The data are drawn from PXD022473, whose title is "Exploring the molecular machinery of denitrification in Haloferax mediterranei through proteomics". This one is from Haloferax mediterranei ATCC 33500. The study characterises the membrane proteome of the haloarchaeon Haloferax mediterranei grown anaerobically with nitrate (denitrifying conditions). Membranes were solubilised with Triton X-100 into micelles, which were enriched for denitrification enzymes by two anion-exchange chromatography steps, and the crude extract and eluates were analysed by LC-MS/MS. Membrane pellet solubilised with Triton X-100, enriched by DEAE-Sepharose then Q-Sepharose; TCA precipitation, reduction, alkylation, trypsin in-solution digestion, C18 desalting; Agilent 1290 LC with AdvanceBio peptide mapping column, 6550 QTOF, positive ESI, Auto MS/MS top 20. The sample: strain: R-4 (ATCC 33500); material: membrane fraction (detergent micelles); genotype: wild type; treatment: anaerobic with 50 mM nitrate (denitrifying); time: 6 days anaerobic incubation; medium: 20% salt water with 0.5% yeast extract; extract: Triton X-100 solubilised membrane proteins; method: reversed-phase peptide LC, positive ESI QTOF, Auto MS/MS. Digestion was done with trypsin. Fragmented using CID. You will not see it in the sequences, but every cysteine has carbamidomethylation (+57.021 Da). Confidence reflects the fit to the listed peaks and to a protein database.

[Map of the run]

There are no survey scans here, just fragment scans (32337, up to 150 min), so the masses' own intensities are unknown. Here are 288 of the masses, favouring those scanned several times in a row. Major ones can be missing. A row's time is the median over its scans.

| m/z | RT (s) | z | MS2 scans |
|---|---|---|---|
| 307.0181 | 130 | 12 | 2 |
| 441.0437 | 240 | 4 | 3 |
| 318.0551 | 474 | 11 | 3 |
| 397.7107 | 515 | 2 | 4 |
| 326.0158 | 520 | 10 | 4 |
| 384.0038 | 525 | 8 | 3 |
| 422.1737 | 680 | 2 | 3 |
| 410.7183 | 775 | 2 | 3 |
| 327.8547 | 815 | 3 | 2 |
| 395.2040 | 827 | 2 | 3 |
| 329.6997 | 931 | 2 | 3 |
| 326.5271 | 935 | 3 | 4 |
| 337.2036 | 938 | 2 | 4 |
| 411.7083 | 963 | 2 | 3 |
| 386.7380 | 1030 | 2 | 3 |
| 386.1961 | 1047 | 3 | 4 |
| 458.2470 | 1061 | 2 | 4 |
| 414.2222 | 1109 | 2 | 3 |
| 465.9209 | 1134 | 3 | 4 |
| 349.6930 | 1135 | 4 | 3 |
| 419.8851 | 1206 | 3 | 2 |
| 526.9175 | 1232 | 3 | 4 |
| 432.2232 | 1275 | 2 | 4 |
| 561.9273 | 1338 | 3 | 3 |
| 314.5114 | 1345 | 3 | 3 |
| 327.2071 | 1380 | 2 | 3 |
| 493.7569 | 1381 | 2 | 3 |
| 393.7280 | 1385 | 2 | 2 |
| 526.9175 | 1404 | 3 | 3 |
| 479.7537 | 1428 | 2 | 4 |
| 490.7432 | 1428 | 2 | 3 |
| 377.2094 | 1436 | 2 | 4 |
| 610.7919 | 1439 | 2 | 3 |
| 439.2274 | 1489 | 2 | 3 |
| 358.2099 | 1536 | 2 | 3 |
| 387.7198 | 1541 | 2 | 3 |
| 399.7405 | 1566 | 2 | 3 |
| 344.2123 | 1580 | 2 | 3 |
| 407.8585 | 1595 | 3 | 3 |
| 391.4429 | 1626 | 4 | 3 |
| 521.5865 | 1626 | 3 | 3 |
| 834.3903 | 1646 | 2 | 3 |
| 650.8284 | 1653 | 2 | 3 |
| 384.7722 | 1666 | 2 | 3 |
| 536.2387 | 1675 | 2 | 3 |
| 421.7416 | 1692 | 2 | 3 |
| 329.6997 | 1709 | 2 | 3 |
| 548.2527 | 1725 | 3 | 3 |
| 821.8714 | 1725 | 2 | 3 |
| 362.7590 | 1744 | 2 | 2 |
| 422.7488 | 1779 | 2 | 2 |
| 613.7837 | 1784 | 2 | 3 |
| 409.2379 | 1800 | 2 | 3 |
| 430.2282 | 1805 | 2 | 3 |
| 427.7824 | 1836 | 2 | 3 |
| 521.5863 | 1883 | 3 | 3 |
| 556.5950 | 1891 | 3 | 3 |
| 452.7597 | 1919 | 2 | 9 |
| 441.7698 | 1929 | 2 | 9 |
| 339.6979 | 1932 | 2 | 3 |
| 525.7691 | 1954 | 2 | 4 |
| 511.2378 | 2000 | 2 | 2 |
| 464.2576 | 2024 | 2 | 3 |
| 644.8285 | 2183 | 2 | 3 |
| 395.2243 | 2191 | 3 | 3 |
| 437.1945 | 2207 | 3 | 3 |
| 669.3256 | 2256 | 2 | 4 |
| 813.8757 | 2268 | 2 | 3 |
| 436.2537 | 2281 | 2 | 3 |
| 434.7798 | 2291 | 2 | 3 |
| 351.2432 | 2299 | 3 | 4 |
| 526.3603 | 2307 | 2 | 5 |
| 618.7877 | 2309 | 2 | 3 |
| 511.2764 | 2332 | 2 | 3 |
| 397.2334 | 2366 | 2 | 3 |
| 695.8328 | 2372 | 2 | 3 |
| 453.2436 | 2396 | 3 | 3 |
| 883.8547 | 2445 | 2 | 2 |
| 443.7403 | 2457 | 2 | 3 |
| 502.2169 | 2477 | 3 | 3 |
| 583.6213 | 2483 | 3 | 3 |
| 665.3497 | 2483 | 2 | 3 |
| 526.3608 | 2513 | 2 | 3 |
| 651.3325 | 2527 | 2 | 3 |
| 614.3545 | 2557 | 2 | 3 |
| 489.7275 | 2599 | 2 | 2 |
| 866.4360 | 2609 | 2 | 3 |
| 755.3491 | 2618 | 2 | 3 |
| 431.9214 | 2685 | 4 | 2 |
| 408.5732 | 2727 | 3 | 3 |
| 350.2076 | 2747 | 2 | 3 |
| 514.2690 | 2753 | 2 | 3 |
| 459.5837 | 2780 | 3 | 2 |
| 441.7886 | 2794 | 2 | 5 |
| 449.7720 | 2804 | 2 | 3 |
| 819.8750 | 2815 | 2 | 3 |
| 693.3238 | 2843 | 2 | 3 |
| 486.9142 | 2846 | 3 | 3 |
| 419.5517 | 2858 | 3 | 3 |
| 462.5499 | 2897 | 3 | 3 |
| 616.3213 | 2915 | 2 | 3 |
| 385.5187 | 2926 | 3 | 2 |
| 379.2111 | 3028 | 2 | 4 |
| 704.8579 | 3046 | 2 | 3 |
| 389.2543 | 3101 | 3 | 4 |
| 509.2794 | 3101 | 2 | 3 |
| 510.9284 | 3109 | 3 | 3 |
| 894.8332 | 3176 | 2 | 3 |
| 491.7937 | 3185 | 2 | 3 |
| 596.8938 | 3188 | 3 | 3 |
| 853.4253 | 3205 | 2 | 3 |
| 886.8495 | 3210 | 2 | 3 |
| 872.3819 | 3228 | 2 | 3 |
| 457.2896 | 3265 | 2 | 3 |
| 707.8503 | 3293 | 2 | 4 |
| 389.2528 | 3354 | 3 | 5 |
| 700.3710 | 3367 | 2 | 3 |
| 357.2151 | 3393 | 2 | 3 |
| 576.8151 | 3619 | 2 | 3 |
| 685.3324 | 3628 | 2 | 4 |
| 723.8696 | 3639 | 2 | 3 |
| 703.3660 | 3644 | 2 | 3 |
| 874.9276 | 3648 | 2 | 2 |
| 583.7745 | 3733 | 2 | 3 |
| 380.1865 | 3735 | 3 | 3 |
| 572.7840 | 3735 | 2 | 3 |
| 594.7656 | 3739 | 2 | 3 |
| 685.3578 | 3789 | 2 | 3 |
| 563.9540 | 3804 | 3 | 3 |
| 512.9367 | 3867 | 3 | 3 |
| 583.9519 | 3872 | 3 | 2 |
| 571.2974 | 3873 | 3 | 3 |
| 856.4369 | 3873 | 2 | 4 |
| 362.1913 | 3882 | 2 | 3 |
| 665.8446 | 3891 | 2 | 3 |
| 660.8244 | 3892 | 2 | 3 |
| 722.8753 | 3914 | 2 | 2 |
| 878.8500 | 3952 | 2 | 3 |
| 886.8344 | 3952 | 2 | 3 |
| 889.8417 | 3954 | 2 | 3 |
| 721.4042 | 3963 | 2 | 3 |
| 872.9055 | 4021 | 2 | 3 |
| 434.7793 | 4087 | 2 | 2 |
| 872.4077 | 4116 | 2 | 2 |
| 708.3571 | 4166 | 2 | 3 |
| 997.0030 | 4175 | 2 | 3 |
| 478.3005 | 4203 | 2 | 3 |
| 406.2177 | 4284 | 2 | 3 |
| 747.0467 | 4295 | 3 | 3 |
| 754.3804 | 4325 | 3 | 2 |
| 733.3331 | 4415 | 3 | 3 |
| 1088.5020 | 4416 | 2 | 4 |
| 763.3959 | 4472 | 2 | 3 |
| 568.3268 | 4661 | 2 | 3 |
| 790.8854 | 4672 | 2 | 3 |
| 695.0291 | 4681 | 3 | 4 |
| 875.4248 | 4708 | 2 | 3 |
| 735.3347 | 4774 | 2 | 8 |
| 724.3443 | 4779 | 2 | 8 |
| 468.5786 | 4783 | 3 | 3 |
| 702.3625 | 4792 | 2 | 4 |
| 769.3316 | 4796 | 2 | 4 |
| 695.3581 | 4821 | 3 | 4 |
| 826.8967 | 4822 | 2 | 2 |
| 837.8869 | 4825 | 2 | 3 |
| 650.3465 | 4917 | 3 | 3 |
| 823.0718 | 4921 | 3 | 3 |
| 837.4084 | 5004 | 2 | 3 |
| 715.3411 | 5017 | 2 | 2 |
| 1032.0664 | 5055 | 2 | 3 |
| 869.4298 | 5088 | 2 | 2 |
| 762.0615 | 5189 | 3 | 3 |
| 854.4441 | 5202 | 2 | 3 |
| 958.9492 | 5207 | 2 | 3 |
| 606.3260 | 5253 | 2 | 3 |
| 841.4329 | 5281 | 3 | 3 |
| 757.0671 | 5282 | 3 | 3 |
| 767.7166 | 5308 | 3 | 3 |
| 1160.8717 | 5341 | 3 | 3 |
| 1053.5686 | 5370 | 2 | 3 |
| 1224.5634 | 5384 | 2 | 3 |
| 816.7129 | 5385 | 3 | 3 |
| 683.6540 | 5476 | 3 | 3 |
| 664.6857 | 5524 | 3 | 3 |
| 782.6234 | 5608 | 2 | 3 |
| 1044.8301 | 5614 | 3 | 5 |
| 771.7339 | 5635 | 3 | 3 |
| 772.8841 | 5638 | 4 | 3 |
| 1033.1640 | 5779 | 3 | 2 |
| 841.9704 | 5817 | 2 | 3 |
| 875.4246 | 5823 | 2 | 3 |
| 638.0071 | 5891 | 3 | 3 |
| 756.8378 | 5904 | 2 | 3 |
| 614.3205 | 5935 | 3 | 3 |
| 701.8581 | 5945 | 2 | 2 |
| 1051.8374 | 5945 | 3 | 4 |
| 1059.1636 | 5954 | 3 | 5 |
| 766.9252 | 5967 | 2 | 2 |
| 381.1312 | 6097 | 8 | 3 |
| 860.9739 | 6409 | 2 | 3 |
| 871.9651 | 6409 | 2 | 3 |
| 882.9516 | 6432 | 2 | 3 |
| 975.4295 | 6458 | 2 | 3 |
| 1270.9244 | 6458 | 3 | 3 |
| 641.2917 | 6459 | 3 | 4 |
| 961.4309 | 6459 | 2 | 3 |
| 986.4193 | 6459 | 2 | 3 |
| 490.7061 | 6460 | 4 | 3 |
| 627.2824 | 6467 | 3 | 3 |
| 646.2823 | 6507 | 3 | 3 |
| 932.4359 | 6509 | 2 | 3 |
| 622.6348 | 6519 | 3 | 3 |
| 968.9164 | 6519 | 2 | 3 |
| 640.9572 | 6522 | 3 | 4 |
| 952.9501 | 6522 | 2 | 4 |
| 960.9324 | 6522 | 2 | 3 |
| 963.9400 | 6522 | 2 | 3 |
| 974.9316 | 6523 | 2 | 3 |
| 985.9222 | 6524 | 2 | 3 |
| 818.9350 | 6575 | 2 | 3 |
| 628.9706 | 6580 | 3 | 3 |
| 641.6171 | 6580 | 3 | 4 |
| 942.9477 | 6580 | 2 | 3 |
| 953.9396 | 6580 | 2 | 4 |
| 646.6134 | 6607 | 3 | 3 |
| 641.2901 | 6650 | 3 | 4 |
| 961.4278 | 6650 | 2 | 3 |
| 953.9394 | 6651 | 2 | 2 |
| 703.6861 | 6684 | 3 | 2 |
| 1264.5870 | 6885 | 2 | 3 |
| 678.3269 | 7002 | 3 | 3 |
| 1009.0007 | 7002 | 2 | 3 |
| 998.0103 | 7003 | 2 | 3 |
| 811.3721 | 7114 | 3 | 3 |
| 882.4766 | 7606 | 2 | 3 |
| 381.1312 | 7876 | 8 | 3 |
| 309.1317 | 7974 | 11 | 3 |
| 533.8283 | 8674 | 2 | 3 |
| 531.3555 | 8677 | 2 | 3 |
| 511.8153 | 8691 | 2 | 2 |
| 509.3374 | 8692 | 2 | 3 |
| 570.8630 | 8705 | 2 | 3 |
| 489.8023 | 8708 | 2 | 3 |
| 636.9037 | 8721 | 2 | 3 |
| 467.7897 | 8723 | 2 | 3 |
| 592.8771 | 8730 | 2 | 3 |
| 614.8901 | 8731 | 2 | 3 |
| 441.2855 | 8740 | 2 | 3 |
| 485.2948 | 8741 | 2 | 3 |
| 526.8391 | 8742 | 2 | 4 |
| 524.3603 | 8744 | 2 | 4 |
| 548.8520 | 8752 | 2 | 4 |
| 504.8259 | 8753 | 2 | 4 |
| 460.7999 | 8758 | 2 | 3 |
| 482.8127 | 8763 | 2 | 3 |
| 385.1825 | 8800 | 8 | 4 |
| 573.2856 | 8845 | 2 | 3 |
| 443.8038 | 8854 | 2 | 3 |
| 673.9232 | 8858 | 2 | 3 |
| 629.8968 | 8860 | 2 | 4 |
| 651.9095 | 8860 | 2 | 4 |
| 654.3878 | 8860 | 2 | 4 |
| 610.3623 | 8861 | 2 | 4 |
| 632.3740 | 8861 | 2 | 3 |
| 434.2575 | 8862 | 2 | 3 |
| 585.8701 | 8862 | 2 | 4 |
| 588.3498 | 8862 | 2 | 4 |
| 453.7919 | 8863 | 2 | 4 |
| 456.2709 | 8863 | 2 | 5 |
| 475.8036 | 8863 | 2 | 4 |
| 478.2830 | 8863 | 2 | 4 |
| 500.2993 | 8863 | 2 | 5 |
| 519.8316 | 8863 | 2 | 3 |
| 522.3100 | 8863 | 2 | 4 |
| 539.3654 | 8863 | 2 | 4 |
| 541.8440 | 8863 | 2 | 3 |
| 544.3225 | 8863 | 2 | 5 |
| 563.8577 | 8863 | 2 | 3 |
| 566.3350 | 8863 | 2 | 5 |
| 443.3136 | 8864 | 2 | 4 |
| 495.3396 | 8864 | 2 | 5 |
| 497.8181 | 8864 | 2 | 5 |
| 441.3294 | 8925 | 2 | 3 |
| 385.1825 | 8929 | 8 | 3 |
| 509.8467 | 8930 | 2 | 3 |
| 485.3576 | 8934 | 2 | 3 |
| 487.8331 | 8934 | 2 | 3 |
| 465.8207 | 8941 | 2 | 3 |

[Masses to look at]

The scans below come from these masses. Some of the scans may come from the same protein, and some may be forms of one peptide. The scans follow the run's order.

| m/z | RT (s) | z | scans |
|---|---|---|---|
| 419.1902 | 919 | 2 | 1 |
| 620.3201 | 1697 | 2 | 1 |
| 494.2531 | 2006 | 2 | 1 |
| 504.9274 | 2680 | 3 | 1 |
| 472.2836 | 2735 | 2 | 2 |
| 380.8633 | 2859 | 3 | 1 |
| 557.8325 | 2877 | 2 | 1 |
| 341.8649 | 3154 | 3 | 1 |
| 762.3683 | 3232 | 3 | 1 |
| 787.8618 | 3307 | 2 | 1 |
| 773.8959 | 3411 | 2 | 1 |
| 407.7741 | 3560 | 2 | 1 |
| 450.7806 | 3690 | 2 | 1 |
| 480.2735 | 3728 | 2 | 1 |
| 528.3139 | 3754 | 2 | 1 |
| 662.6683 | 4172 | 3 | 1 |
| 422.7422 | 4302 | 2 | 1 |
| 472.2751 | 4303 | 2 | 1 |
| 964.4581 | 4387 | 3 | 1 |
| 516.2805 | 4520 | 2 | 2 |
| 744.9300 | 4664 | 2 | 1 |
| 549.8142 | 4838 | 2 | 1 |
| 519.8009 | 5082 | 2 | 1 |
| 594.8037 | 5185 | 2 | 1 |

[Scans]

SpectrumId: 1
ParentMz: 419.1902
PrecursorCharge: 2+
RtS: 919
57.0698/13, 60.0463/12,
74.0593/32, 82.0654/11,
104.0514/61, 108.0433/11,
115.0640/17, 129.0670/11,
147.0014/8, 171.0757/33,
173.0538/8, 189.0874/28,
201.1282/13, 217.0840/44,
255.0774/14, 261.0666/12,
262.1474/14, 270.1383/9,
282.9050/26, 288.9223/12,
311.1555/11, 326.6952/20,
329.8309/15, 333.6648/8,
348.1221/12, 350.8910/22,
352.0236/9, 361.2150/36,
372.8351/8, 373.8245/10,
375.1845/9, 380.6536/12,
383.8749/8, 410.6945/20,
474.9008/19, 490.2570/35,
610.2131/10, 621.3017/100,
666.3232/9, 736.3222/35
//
Peptide matches: {"TDMEVSR": "high"}
Matched peaks:
m/z 74.0593: a1
m/z 104.0514: imm. M
m/z 189.0874: a2
m/z 217.0840: b2
m/z 262.1474: y2
m/z 311.1555: y5 2+
m/z 348.1221: b3
m/z 361.2150: y3
m/z 490.2570: y4
m/z 621.3017: y5
m/z 736.3222: y6

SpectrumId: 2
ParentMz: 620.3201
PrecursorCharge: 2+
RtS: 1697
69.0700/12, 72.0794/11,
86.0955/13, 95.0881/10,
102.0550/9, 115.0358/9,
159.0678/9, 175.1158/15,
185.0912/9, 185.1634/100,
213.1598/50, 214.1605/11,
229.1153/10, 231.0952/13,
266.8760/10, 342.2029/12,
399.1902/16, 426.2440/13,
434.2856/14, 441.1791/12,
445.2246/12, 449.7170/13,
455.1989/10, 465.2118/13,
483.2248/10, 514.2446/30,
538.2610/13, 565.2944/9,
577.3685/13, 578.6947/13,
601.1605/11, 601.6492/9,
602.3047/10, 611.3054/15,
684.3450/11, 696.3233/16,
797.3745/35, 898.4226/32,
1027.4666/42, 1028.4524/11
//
Peptide matches: {"LVETTGTAYER": "fairly high"}
Matched peaks:
m/z 72.0794: imm. V
m/z 86.0955: imm. L/I
m/z 102.0550: imm. E
m/z 175.1158: y1
m/z 185.1634: a2
m/z 213.1598: b2
m/z 231.0952: int(ET)
m/z 342.2029: b3
m/z 399.1902: y7 2+
m/z 449.7170: y8 2+
m/z 514.2446: y9 2+
m/z 538.2610: y4
m/z 611.3054: prec-H2O 2+
m/z 684.3450: b7-H2O
m/z 696.3233: y6
m/z 797.3745: y7
m/z 898.4226: y8
m/z 1027.4666: y9

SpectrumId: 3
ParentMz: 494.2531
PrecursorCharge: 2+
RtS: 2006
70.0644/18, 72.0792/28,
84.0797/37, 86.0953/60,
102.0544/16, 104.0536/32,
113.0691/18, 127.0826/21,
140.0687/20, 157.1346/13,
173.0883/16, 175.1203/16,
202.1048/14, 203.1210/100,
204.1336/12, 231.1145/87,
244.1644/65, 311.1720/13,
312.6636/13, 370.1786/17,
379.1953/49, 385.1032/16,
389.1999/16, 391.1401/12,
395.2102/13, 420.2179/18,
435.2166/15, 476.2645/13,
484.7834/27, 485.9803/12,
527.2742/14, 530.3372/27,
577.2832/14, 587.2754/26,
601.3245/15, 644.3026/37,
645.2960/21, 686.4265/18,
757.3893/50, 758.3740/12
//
Peptide matches: {"MVIGAEPDR": "high"}
Matched peaks:
m/z 70.0644: imm. P
m/z 72.0792: imm. V
m/z 86.0953: imm. L/I
m/z 102.0544: imm. E
m/z 104.0536: imm. M
m/z 175.1203: y1
m/z 203.1210: a2
m/z 231.1145: b2
m/z 370.1786: y3-NH3
m/z 379.1953: y7 2+
m/z 420.2179: y8-NH3 2+
m/z 587.2754: y5
m/z 644.3026: y6
m/z 757.3893: y7

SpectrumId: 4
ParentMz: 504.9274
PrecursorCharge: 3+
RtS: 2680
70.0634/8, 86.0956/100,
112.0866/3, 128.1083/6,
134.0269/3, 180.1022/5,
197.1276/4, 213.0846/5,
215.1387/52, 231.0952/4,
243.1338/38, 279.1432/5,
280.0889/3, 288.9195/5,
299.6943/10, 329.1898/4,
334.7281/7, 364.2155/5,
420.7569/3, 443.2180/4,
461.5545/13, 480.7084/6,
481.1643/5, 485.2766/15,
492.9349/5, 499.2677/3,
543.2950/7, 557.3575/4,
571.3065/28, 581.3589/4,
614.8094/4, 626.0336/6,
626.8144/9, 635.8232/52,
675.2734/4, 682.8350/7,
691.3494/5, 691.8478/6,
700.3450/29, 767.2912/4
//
Peptide matches: {"LEEGDELELRPGR": "high"}
Matched peaks:
m/z 70.0634: imm. P
m/z 86.0956: imm. L/I
m/z 112.0866: imm. R-NH3
m/z 215.1387: a2
m/z 243.1338: b2
m/z 299.6943: y5 2+
m/z 329.1898: y3
m/z 364.2155: y6 2+
m/z 420.7569: y7 2+
m/z 485.2766: y8 2+
m/z 571.3065: y10 2+
m/z 581.3589: y5-NH3
m/z 626.8144: y11-H2O 2+
m/z 635.8232: y11 2+
m/z 691.3494: y12-H2O 2+
m/z 691.8478: y12-H2O 2+ 13C
m/z 700.3450: y12 2+

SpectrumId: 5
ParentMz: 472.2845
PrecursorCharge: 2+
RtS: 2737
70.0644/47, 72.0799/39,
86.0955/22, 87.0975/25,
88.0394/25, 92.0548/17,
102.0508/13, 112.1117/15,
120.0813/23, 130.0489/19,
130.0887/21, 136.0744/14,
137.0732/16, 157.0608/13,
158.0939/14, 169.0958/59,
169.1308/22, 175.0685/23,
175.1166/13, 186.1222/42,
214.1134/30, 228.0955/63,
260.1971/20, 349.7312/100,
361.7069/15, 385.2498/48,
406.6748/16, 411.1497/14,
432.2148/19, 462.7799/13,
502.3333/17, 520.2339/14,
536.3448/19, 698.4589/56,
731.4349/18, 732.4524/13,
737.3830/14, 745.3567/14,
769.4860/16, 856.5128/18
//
Peptide matches: {"SSAPVLTIR": "high"}
Matched peaks:
m/z 70.0644: imm. P
m/z 72.0799: imm. V
m/z 86.0955: imm. L/I
m/z 157.0608: b2-H2O
m/z 158.0939: y1-NH3
m/z 169.0958: int(AP)
m/z 175.0685: b2
m/z 175.1166: y1
m/z 228.0955: b3-H2O
m/z 349.7312: y6 2+
m/z 385.2498: y7 2+
m/z 502.3333: y4
m/z 698.4589: y6
m/z 769.4860: y7
m/z 856.5128: y8

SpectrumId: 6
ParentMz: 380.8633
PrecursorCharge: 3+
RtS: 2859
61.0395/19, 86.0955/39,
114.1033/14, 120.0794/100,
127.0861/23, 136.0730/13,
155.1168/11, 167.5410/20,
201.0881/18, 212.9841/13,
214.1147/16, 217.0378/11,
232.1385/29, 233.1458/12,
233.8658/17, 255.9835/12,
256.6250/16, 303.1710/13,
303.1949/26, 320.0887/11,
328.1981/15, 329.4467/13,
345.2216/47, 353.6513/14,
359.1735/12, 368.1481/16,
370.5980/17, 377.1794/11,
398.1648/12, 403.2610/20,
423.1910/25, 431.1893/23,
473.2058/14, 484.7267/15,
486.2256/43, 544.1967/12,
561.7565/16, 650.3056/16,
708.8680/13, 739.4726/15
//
Peptide matches: not identified

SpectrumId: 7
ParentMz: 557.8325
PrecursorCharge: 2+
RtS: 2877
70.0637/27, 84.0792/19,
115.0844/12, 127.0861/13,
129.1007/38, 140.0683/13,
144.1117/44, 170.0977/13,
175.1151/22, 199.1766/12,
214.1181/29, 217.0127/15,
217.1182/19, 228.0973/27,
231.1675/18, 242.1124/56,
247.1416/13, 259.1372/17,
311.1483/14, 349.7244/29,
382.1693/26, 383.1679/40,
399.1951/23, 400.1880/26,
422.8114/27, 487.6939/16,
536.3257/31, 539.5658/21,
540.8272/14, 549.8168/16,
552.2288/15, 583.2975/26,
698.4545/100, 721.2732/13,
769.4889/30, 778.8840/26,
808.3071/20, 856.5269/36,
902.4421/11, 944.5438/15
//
Peptide matches: {"K(carb)SSAPVLTIR": "very low"}
Matched peaks:
m/z 70.0637: imm. P
m/z 144.1117: a1
m/z 242.1124: b2-NH3
m/z 259.1372: b2
m/z 399.1951: b4-H2O
m/z 400.1880: b4-NH3
m/z 698.4545: y6
m/z 769.4889: y7
m/z 856.5269: y8

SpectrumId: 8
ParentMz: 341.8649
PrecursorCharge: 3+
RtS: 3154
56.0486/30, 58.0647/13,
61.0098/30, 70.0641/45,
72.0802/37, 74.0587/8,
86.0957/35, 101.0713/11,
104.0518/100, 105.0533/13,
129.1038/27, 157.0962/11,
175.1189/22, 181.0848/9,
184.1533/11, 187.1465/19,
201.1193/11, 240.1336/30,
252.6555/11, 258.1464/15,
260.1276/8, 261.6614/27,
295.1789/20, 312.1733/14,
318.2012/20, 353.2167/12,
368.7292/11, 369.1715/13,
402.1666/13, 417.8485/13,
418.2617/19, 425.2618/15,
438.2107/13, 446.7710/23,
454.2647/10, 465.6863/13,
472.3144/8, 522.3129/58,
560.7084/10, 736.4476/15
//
Peptide matches: {"MGVTLPIHR": "high"}
Matched peaks:
m/z 70.0641: imm. P
m/z 72.0802: imm. V
m/z 74.0587: imm. T
m/z 86.0957: imm. L/I
m/z 104.0518: imm. M
m/z 129.1038: int(GV-CO)
m/z 157.0962: int(GV)
m/z 175.1189: y1
m/z 240.1336: int(GVT-H2O)
m/z 258.1464: int(GVT)
m/z 261.6614: y4 2+
m/z 312.1733: y2
m/z 318.2012: y5 2+
m/z 368.7292: y6 2+
m/z 418.2617: y7 2+
m/z 425.2618: y3
m/z 446.7710: y8 2+
m/z 522.3129: y4
m/z 736.4476: y6

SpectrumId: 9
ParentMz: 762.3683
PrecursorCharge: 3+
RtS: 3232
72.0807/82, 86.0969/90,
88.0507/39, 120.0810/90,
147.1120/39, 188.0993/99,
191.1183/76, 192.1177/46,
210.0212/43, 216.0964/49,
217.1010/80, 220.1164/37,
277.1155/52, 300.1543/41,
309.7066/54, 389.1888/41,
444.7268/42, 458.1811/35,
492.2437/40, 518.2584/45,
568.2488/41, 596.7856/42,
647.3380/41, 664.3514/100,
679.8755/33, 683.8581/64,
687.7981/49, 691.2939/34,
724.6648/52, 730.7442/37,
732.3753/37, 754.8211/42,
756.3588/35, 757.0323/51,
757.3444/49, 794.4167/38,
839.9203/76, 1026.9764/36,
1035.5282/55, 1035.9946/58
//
Peptide matches: {"NTDFETNKDSVEQLTTVESK": "low"}
Matched peaks:
m/z 72.0807: imm. V
m/z 86.0969: imm. L/I
m/z 120.0810: imm. F
m/z 147.1120: y1
m/z 188.0993: a2
m/z 216.0964: b2
m/z 664.3514: y6
m/z 732.3753: y13 2+
m/z 754.8211: b13 2+
m/z 756.3588: prec-H2O 3+
m/z 839.9203: y15 2+
m/z 1026.9764: y18-NH3 2+

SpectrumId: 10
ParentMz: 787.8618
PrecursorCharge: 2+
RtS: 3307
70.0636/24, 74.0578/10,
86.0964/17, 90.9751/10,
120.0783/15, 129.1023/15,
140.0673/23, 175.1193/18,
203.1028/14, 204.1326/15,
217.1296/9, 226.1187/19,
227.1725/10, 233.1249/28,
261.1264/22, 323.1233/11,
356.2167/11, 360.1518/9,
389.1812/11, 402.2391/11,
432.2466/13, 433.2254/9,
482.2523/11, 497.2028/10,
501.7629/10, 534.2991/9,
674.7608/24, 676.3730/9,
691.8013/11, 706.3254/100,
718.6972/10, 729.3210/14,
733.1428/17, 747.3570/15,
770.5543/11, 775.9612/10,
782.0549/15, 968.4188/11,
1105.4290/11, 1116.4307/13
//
Peptide matches: {"YPQAFNTDFETNK": "fairly high"}
Matched peaks:
m/z 70.0636: imm. P
m/z 120.0783: imm. F
m/z 129.1023: y1-H2O
m/z 233.1249: a2
m/z 261.1264: b2
m/z 389.1812: b3
m/z 706.3254: y12 2+
m/z 968.4188: y8

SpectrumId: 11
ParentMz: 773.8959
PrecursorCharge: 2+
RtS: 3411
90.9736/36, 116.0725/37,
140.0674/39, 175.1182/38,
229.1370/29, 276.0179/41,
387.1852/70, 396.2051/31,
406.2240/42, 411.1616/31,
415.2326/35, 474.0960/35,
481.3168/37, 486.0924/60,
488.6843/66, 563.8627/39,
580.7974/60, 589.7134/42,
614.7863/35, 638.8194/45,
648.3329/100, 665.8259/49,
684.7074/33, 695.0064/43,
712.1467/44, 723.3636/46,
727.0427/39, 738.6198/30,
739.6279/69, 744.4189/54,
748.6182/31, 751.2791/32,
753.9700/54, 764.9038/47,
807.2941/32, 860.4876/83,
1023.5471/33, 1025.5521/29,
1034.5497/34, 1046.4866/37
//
Peptide matches: {"TGLDHYLVGSVTER": "fairly high"}
Matched peaks:
m/z 175.1182: y1
m/z 387.1852: b4
m/z 580.7974: y10 2+
m/z 648.3329: y6
m/z 723.3636: y13 2+
m/z 764.9038: prec-H2O 2+
m/z 860.4876: y8
m/z 1023.5471: y9

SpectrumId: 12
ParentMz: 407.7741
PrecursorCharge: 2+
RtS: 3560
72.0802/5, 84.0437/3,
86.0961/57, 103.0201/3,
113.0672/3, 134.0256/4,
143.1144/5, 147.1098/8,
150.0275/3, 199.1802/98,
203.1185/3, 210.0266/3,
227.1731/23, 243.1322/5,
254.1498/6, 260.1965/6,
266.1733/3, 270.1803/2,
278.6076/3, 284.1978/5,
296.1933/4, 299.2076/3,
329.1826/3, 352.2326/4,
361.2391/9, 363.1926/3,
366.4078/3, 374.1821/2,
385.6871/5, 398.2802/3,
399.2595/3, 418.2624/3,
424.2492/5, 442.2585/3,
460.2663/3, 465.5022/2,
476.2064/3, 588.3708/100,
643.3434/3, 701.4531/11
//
Peptide matches: {"LIGIGTLK": "high"}
Matched peaks:
m/z 86.0961: imm. L/I
m/z 199.1802: a2
m/z 227.1731: b2
m/z 260.1965: y2
m/z 284.1978: b3
m/z 329.1826: int(GIGT)
m/z 361.2391: y3
m/z 399.2595: prec-NH3 2+
m/z 418.2624: y4
m/z 588.3708: y6
m/z 701.4531: y7

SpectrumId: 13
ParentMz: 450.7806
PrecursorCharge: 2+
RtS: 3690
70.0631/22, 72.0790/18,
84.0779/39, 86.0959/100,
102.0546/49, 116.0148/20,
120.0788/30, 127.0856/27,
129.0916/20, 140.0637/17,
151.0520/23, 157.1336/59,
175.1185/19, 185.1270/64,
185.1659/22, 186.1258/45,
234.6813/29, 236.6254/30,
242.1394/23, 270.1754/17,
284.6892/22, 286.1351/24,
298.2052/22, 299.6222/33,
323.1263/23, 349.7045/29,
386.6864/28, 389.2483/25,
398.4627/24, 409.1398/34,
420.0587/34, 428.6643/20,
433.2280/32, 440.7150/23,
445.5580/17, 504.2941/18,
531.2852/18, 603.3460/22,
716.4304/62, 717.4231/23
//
Peptide matches: {"LALVDTLR": "medium"}
Matched peaks:
m/z 72.0790: imm. V
m/z 86.0959: imm. L/I
m/z 157.1336: a2
m/z 175.1185: y1
m/z 185.1270: b2
m/z 389.2483: y3
m/z 603.3460: y5
m/z 716.4304: y6

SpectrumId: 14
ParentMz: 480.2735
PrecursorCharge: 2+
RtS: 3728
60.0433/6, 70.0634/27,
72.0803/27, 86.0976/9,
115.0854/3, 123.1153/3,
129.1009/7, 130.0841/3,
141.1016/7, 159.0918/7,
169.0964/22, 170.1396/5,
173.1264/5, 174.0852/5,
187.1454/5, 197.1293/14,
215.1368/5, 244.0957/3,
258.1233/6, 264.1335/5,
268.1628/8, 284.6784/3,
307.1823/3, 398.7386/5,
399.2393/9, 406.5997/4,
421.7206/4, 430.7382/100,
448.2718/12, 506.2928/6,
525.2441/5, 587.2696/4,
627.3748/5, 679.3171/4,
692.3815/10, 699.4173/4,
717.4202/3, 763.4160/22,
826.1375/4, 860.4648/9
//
Peptide matches: {"VPAWVM(ox)LK": "high"}
Matched peaks:
m/z 70.0634: imm. P
m/z 72.0803: imm. V
m/z 86.0976: imm. L/I
m/z 129.1009: y1-H2O
m/z 130.0841: y1-NH3
m/z 141.1016: int(PA-CO)
m/z 159.0918: imm. W
m/z 169.0964: int(PA)
m/z 197.1293: b2
m/z 258.1233: int(AW)
m/z 268.1628: b3
m/z 398.7386: y7-CH4SO 2+
m/z 430.7382: y7 2+
m/z 448.2718: prec-CH4SO 2+
m/z 506.2928: y4
m/z 692.3815: y5
m/z 699.4173: y6-CH4SO
m/z 763.4160: y6
m/z 860.4648: y7

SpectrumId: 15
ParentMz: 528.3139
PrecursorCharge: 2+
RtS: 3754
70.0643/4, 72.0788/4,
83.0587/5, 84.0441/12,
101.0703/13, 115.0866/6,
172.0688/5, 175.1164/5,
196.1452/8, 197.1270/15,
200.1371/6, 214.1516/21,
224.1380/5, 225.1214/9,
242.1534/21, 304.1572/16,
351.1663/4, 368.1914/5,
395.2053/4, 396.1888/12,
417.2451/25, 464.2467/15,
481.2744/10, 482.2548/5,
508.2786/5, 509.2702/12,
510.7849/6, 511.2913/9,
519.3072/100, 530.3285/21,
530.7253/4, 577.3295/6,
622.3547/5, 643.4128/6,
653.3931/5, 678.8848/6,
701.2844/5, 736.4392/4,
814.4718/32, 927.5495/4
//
Peptide matches: {"QLGNILLER": "high"}
Matched peaks:
m/z 84.0441: imm. E-H2O
m/z 101.0703: a1
m/z 172.0688: int(GN)
m/z 175.1164: y1
m/z 214.1516: a2
m/z 224.1380: b2-H2O
m/z 225.1214: b2-NH3
m/z 242.1534: b2
m/z 304.1572: y2
m/z 395.2053: b4-H2O
m/z 396.1888: b4-NH3
m/z 417.2451: y3
m/z 508.2786: b5-H2O
m/z 509.2702: b5-NH3
m/z 519.3072: prec-H2O 2+
m/z 530.3285: y4
m/z 622.3547: b6-NH3
m/z 643.4128: y5
m/z 814.4718: y7
m/z 927.5495: y8

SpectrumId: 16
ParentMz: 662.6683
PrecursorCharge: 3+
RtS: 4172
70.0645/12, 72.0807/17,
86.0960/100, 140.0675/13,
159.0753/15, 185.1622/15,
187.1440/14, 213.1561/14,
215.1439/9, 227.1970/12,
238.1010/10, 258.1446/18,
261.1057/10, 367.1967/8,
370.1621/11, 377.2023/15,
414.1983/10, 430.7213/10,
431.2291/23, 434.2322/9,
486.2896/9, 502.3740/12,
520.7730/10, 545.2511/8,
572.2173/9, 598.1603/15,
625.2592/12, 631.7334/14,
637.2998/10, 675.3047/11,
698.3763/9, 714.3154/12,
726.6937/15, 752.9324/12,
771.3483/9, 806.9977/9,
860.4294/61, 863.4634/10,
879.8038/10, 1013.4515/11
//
Peptide matches: {"AENAADAAIDALPDTVATEK": "low"}
Matched peaks:
m/z 70.0645: imm. P
m/z 72.0807: imm. V
m/z 86.0960: imm. L/I
m/z 258.1446: y2-H2O
m/z 377.2023: y3
m/z 430.7213: y8 2+
m/z 625.2592: b7-H2O
m/z 860.4294: y8
m/z 1013.4515: b11

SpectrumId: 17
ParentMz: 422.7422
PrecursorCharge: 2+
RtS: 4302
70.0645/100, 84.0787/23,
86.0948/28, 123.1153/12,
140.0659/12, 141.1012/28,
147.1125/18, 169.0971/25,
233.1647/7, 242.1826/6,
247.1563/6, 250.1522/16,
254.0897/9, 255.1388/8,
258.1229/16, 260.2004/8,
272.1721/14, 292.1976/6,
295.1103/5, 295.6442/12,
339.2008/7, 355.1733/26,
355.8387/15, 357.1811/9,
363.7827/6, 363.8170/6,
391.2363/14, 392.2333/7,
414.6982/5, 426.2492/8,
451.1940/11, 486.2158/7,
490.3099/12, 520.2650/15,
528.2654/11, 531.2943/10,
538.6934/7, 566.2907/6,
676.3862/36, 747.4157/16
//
Peptide matches: {"PAWVMLK": "high"}
Matched peaks:
m/z 70.0645: imm. P
m/z 86.0948: imm. L/I
m/z 141.1012: a2
m/z 147.1125: y1
m/z 169.0971: b2
m/z 258.1229: int(AW)
m/z 260.2004: y2
m/z 355.1733: b3
m/z 391.2363: y3
m/z 490.3099: y4
m/z 676.3862: y5
m/z 747.4157: y6

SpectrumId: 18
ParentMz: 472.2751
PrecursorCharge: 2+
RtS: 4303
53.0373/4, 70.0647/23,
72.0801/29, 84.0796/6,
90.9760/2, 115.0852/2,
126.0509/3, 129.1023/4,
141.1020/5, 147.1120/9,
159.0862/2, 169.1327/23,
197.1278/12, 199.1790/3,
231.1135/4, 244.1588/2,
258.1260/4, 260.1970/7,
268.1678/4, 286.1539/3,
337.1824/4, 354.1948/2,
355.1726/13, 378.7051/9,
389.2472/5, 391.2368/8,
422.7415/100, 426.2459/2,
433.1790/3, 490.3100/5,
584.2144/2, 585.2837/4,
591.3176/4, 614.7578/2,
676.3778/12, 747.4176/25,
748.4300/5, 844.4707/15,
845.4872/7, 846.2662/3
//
Compared with scan 14, this peptide measures about 16.00 Da lighter. Shared peaks include that scan's b2 and b3. Moved by the same mass, divided by the ion's charge: scan 14's y5 to 676.3778, y6 to 747.4176, y7 to 844.4707, y7 2+ to 422.7415.
Peptide matches: {"VPAWVMLK": "high"}
Matched peaks:
m/z 70.0647: imm. P
m/z 72.0801: imm. V
m/z 84.0796: imm. K-NH3
m/z 129.1023: y1-H2O
m/z 147.1120: y1
m/z 169.1327: a2
m/z 197.1278: b2
m/z 231.1135: int(VM)
m/z 260.1970: y2
m/z 268.1678: b3
m/z 286.1539: int(WV)
m/z 355.1726: int(PAW)
m/z 391.2368: y3
m/z 422.7415: y7 2+
m/z 490.3100: y4
m/z 585.2837: int(PAWVM)
m/z 676.3778: y5
m/z 747.4176: y6
m/z 844.4707: y7

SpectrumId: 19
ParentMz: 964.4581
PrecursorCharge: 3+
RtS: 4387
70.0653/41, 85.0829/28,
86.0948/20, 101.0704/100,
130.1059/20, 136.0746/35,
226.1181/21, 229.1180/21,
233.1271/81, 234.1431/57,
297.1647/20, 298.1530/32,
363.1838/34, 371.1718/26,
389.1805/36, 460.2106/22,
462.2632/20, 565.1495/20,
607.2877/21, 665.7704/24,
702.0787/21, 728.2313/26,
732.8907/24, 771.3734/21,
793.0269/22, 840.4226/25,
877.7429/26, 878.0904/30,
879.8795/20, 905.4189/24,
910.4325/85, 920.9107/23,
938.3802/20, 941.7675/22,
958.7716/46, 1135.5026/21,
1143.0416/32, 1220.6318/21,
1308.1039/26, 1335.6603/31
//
Peptide matches: {"YPQAFNTDFETNKDSVEQLTTVESK": "fairly high"}
Matched peaks:
m/z 70.0653: imm. P
m/z 86.0948: imm. L/I
m/z 101.0704: imm. Q
m/z 136.0746: imm. Y
m/z 226.1181: int(PQ)
m/z 229.1180: int(VE)
m/z 233.1271: a2
m/z 234.1431: y2
m/z 363.1838: y3
m/z 371.1718: b3-H2O
m/z 389.1805: b3
m/z 460.2106: b4
m/z 462.2632: y4
m/z 607.2877: b5
m/z 877.7429: y23 3+
m/z 879.8795: b15 2+
m/z 920.9107: b16-NH3 2+
m/z 958.7716: prec-NH3 3+
m/z 1143.0416: y20 2+
m/z 1220.6318: y11
m/z 1335.6603: y12

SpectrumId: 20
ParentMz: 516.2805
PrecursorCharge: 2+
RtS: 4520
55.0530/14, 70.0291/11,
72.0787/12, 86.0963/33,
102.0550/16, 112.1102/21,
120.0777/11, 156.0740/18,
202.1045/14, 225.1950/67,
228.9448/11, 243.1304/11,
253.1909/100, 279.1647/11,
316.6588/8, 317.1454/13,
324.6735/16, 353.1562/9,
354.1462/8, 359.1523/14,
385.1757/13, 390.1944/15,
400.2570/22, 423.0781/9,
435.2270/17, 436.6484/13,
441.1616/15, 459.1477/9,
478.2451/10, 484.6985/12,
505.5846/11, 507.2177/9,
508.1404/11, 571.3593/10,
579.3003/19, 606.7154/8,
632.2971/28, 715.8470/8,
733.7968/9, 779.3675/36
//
Peptide matches: unidentified

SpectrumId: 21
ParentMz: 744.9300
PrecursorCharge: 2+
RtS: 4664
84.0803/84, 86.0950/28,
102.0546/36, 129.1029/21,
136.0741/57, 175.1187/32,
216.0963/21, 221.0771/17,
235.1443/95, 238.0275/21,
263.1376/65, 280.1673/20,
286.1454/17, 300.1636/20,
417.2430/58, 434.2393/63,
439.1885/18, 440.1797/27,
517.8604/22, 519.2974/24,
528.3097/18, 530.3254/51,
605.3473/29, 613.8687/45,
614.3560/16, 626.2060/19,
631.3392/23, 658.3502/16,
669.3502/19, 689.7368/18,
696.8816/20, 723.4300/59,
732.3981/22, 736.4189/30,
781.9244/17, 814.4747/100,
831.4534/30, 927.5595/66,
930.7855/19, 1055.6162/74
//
Relative to scan 15, the neutral mass is about 433.23 Da heavier. Recurring here: scan 15's y1, y3, y4, y7 and y8.
Peptide matches: {"YVK(carb)QLGNILLER": "fairly high"}
Matched peaks:
m/z 86.0950: imm. L/I
m/z 102.0546: imm. E
m/z 136.0741: imm. Y
m/z 175.1187: y1
m/z 235.1443: a2
m/z 263.1376: b2
m/z 286.1454: y2-H2O
m/z 300.1636: int(K(carb)Q)
m/z 417.2430: y3
m/z 434.2393: b3
m/z 528.3097: y9 2+
m/z 530.3254: y4
m/z 605.3473: y10-NH3 2+
m/z 613.8687: y10 2+
m/z 658.3502: b5-NH3
m/z 732.3981: b6
m/z 736.4189: prec-NH3 2+
m/z 814.4747: y7
m/z 927.5595: y8
m/z 1055.6162: y9

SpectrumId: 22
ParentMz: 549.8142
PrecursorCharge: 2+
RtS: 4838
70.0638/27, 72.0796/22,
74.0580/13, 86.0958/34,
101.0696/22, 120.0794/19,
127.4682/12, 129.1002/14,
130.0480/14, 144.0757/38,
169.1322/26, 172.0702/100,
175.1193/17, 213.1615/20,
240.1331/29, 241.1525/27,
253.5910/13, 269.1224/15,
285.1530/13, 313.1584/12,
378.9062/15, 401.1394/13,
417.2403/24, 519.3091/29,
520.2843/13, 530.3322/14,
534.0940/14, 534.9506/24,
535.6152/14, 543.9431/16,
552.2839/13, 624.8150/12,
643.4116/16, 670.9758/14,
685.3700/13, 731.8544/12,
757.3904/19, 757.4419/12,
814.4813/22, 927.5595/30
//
Relative to scan 15, the neutral mass is about 43.00 Da heavier. Recurring here: that scan's y1, y3, y4, y5, y7 and y8. Moved by the same mass: that scan's b2 to 285.1530.
Peptide matches: {"(carb)-QLGNILLER": "fairly high"}
Matched peaks:
m/z 86.0958: imm. L/I
m/z 101.0696: imm. Q
m/z 144.0757: a1
m/z 172.0702: b1
m/z 175.1193: y1
m/z 285.1530: b2
m/z 417.2403: y3
m/z 530.3322: y4
m/z 552.2839: b5-NH3
m/z 643.4116: y5
m/z 757.4419: y6
m/z 814.4813: y7
m/z 927.5595: y8

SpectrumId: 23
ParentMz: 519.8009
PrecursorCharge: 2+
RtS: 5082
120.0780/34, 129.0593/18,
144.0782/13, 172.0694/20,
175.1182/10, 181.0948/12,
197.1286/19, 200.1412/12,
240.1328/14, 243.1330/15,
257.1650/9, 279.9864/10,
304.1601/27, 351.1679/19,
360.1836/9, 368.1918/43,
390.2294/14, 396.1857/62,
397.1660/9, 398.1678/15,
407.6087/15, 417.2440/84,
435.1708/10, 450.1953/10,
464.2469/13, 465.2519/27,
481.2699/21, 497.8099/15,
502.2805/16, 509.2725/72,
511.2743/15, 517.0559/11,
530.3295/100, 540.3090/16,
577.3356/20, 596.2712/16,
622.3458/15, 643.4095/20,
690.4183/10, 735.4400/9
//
Against scan 15, this peptide measures about 17.03 Da lighter. Shared peaks include that scan's y1, y2, y3, y4 and y5.
Peptide matches: {"(pyro)-QLGNILLER": "high"}
Matched peaks:
m/z 172.0694: int(GN)
m/z 175.1182: y1
m/z 197.1286: a2
m/z 243.1330: int(LE)
m/z 304.1601: y2
m/z 368.1918: a4
m/z 396.1857: b4
m/z 417.2440: y3
m/z 509.2725: b5
m/z 530.3295: y4
m/z 622.3458: b6
m/z 643.4095: y5
m/z 735.4400: b7

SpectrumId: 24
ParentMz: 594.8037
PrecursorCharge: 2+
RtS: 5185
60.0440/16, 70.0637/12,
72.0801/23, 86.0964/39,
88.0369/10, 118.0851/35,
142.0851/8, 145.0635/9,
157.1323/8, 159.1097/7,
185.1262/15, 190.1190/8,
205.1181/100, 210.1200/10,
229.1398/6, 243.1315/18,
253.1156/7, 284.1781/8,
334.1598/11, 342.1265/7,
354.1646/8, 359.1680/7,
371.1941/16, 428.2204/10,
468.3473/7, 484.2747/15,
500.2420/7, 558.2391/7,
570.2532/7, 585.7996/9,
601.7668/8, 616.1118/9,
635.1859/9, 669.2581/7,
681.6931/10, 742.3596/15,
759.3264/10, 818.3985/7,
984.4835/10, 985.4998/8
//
Peptide matches: {"IADALEELESV": "high"}
Matched peaks:
m/z 60.0440: imm. S
m/z 72.0801: imm. V
m/z 86.0964: imm. L/I
m/z 118.0851: y1
m/z 157.1323: a2
m/z 185.1262: b2
m/z 205.1181: y2
m/z 243.1315: int(LE)
m/z 334.1598: y3
m/z 371.1941: b4
m/z 484.2747: b5
m/z 585.7996: prec-H2O 2+
m/z 742.3596: b7
m/z 818.3985: y7
m/z 984.4835: b9

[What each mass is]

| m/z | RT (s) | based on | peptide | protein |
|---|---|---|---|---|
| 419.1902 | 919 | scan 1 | TDMEVSR | rpl39E |
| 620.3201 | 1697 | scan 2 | LVETTGTAYER | Uncharacterized protein (M0J5T0) |
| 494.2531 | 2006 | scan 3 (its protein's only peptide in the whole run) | MVIGAEPDR | Uncharacterized protein (A0A059TRE8) (rests on one peptide) |
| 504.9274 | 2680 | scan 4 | LEEGDELELRPGR | eif2G |
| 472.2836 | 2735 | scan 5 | SSAPVLTIR | uspA |
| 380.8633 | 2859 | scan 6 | unknown | - |
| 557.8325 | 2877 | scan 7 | K(carb)SSAPVLTIR (only a guess) | uspA, if the peptide is right |
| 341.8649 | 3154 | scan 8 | MGVTLPIHR | Uncharacterized protein (M0J5T0) |
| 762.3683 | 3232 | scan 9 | NTDFETNKDSVEQLTTVESK (only a guess) | rps17E, if the peptide is right |
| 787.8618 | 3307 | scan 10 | YPQAFNTDFETNK | rps17E |
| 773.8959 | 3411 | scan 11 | TGLDHYLVGSVTER | uspA |
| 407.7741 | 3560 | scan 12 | LIGIGTLK | eif2G |
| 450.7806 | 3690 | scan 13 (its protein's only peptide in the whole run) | LALVDTLR (uncertain) | GlcNAc-PI de-N-acetylase (I3R9F4), if the peptide is right (rests on one peptide) |
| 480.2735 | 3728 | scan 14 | VPAWVM(ox)LK | rpl39E |
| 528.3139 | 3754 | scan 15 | QLGNILLER | rps17E |
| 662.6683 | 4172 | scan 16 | AENAADAAIDALPDTVATEK (uncertain) | uspA, if the peptide is right |
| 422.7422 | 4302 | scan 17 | PAWVMLK | rpl39E |
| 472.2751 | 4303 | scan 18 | VPAWVMLK | rpl39E |
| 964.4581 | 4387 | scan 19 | YPQAFNTDFETNKDSVEQLTTVESK | rps17E |
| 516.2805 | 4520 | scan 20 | unknown | - |
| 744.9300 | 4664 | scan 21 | YVK(carb)QLGNILLER | rps17E |
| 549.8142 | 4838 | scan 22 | (carb)-QLGNILLER | rps17E |
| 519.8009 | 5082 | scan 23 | (pyro)-QLGNILLER | rps17E |
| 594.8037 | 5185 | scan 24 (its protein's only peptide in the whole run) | IADALEELESV | Preprotein translocase subunit TatA (I3R2F6) (rests on one peptide) |

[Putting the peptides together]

- Scans 1, 14, 17 and 18: 3 peptides of Large ribosomal subunit protein eL39 (rpl39E, I3R0V8). These scans cover residues 22-36 of its 50 residues.
- Scans 2 and 8: 2 peptides of Uncharacterized protein (C439_02367, M0J5T0). These scans cover residues 34-53 of its 57 residues.
- Scans 4 and 12: 2 peptides of Translation initiation factor 2 subunit gamma (eif2G, I3R625). These scans cover residues 245-257 and 404-411 of its 411 residues.
- Scans 5 and 11: 2 peptides of Stress response protein (uspA, I3R0L3). These scans cover residues 115-128 and 133-141 of its 146 residues. Scans 7 and 16 may belong here too.
- Scans 10, 15, 19, 21, 22 and 23: 4 peptides of Small ribosomal subunit protein eS17 (rps17E, I3R7F4). These scans cover residues 7-43 of its 62 residues. Scan 9 may belong here too.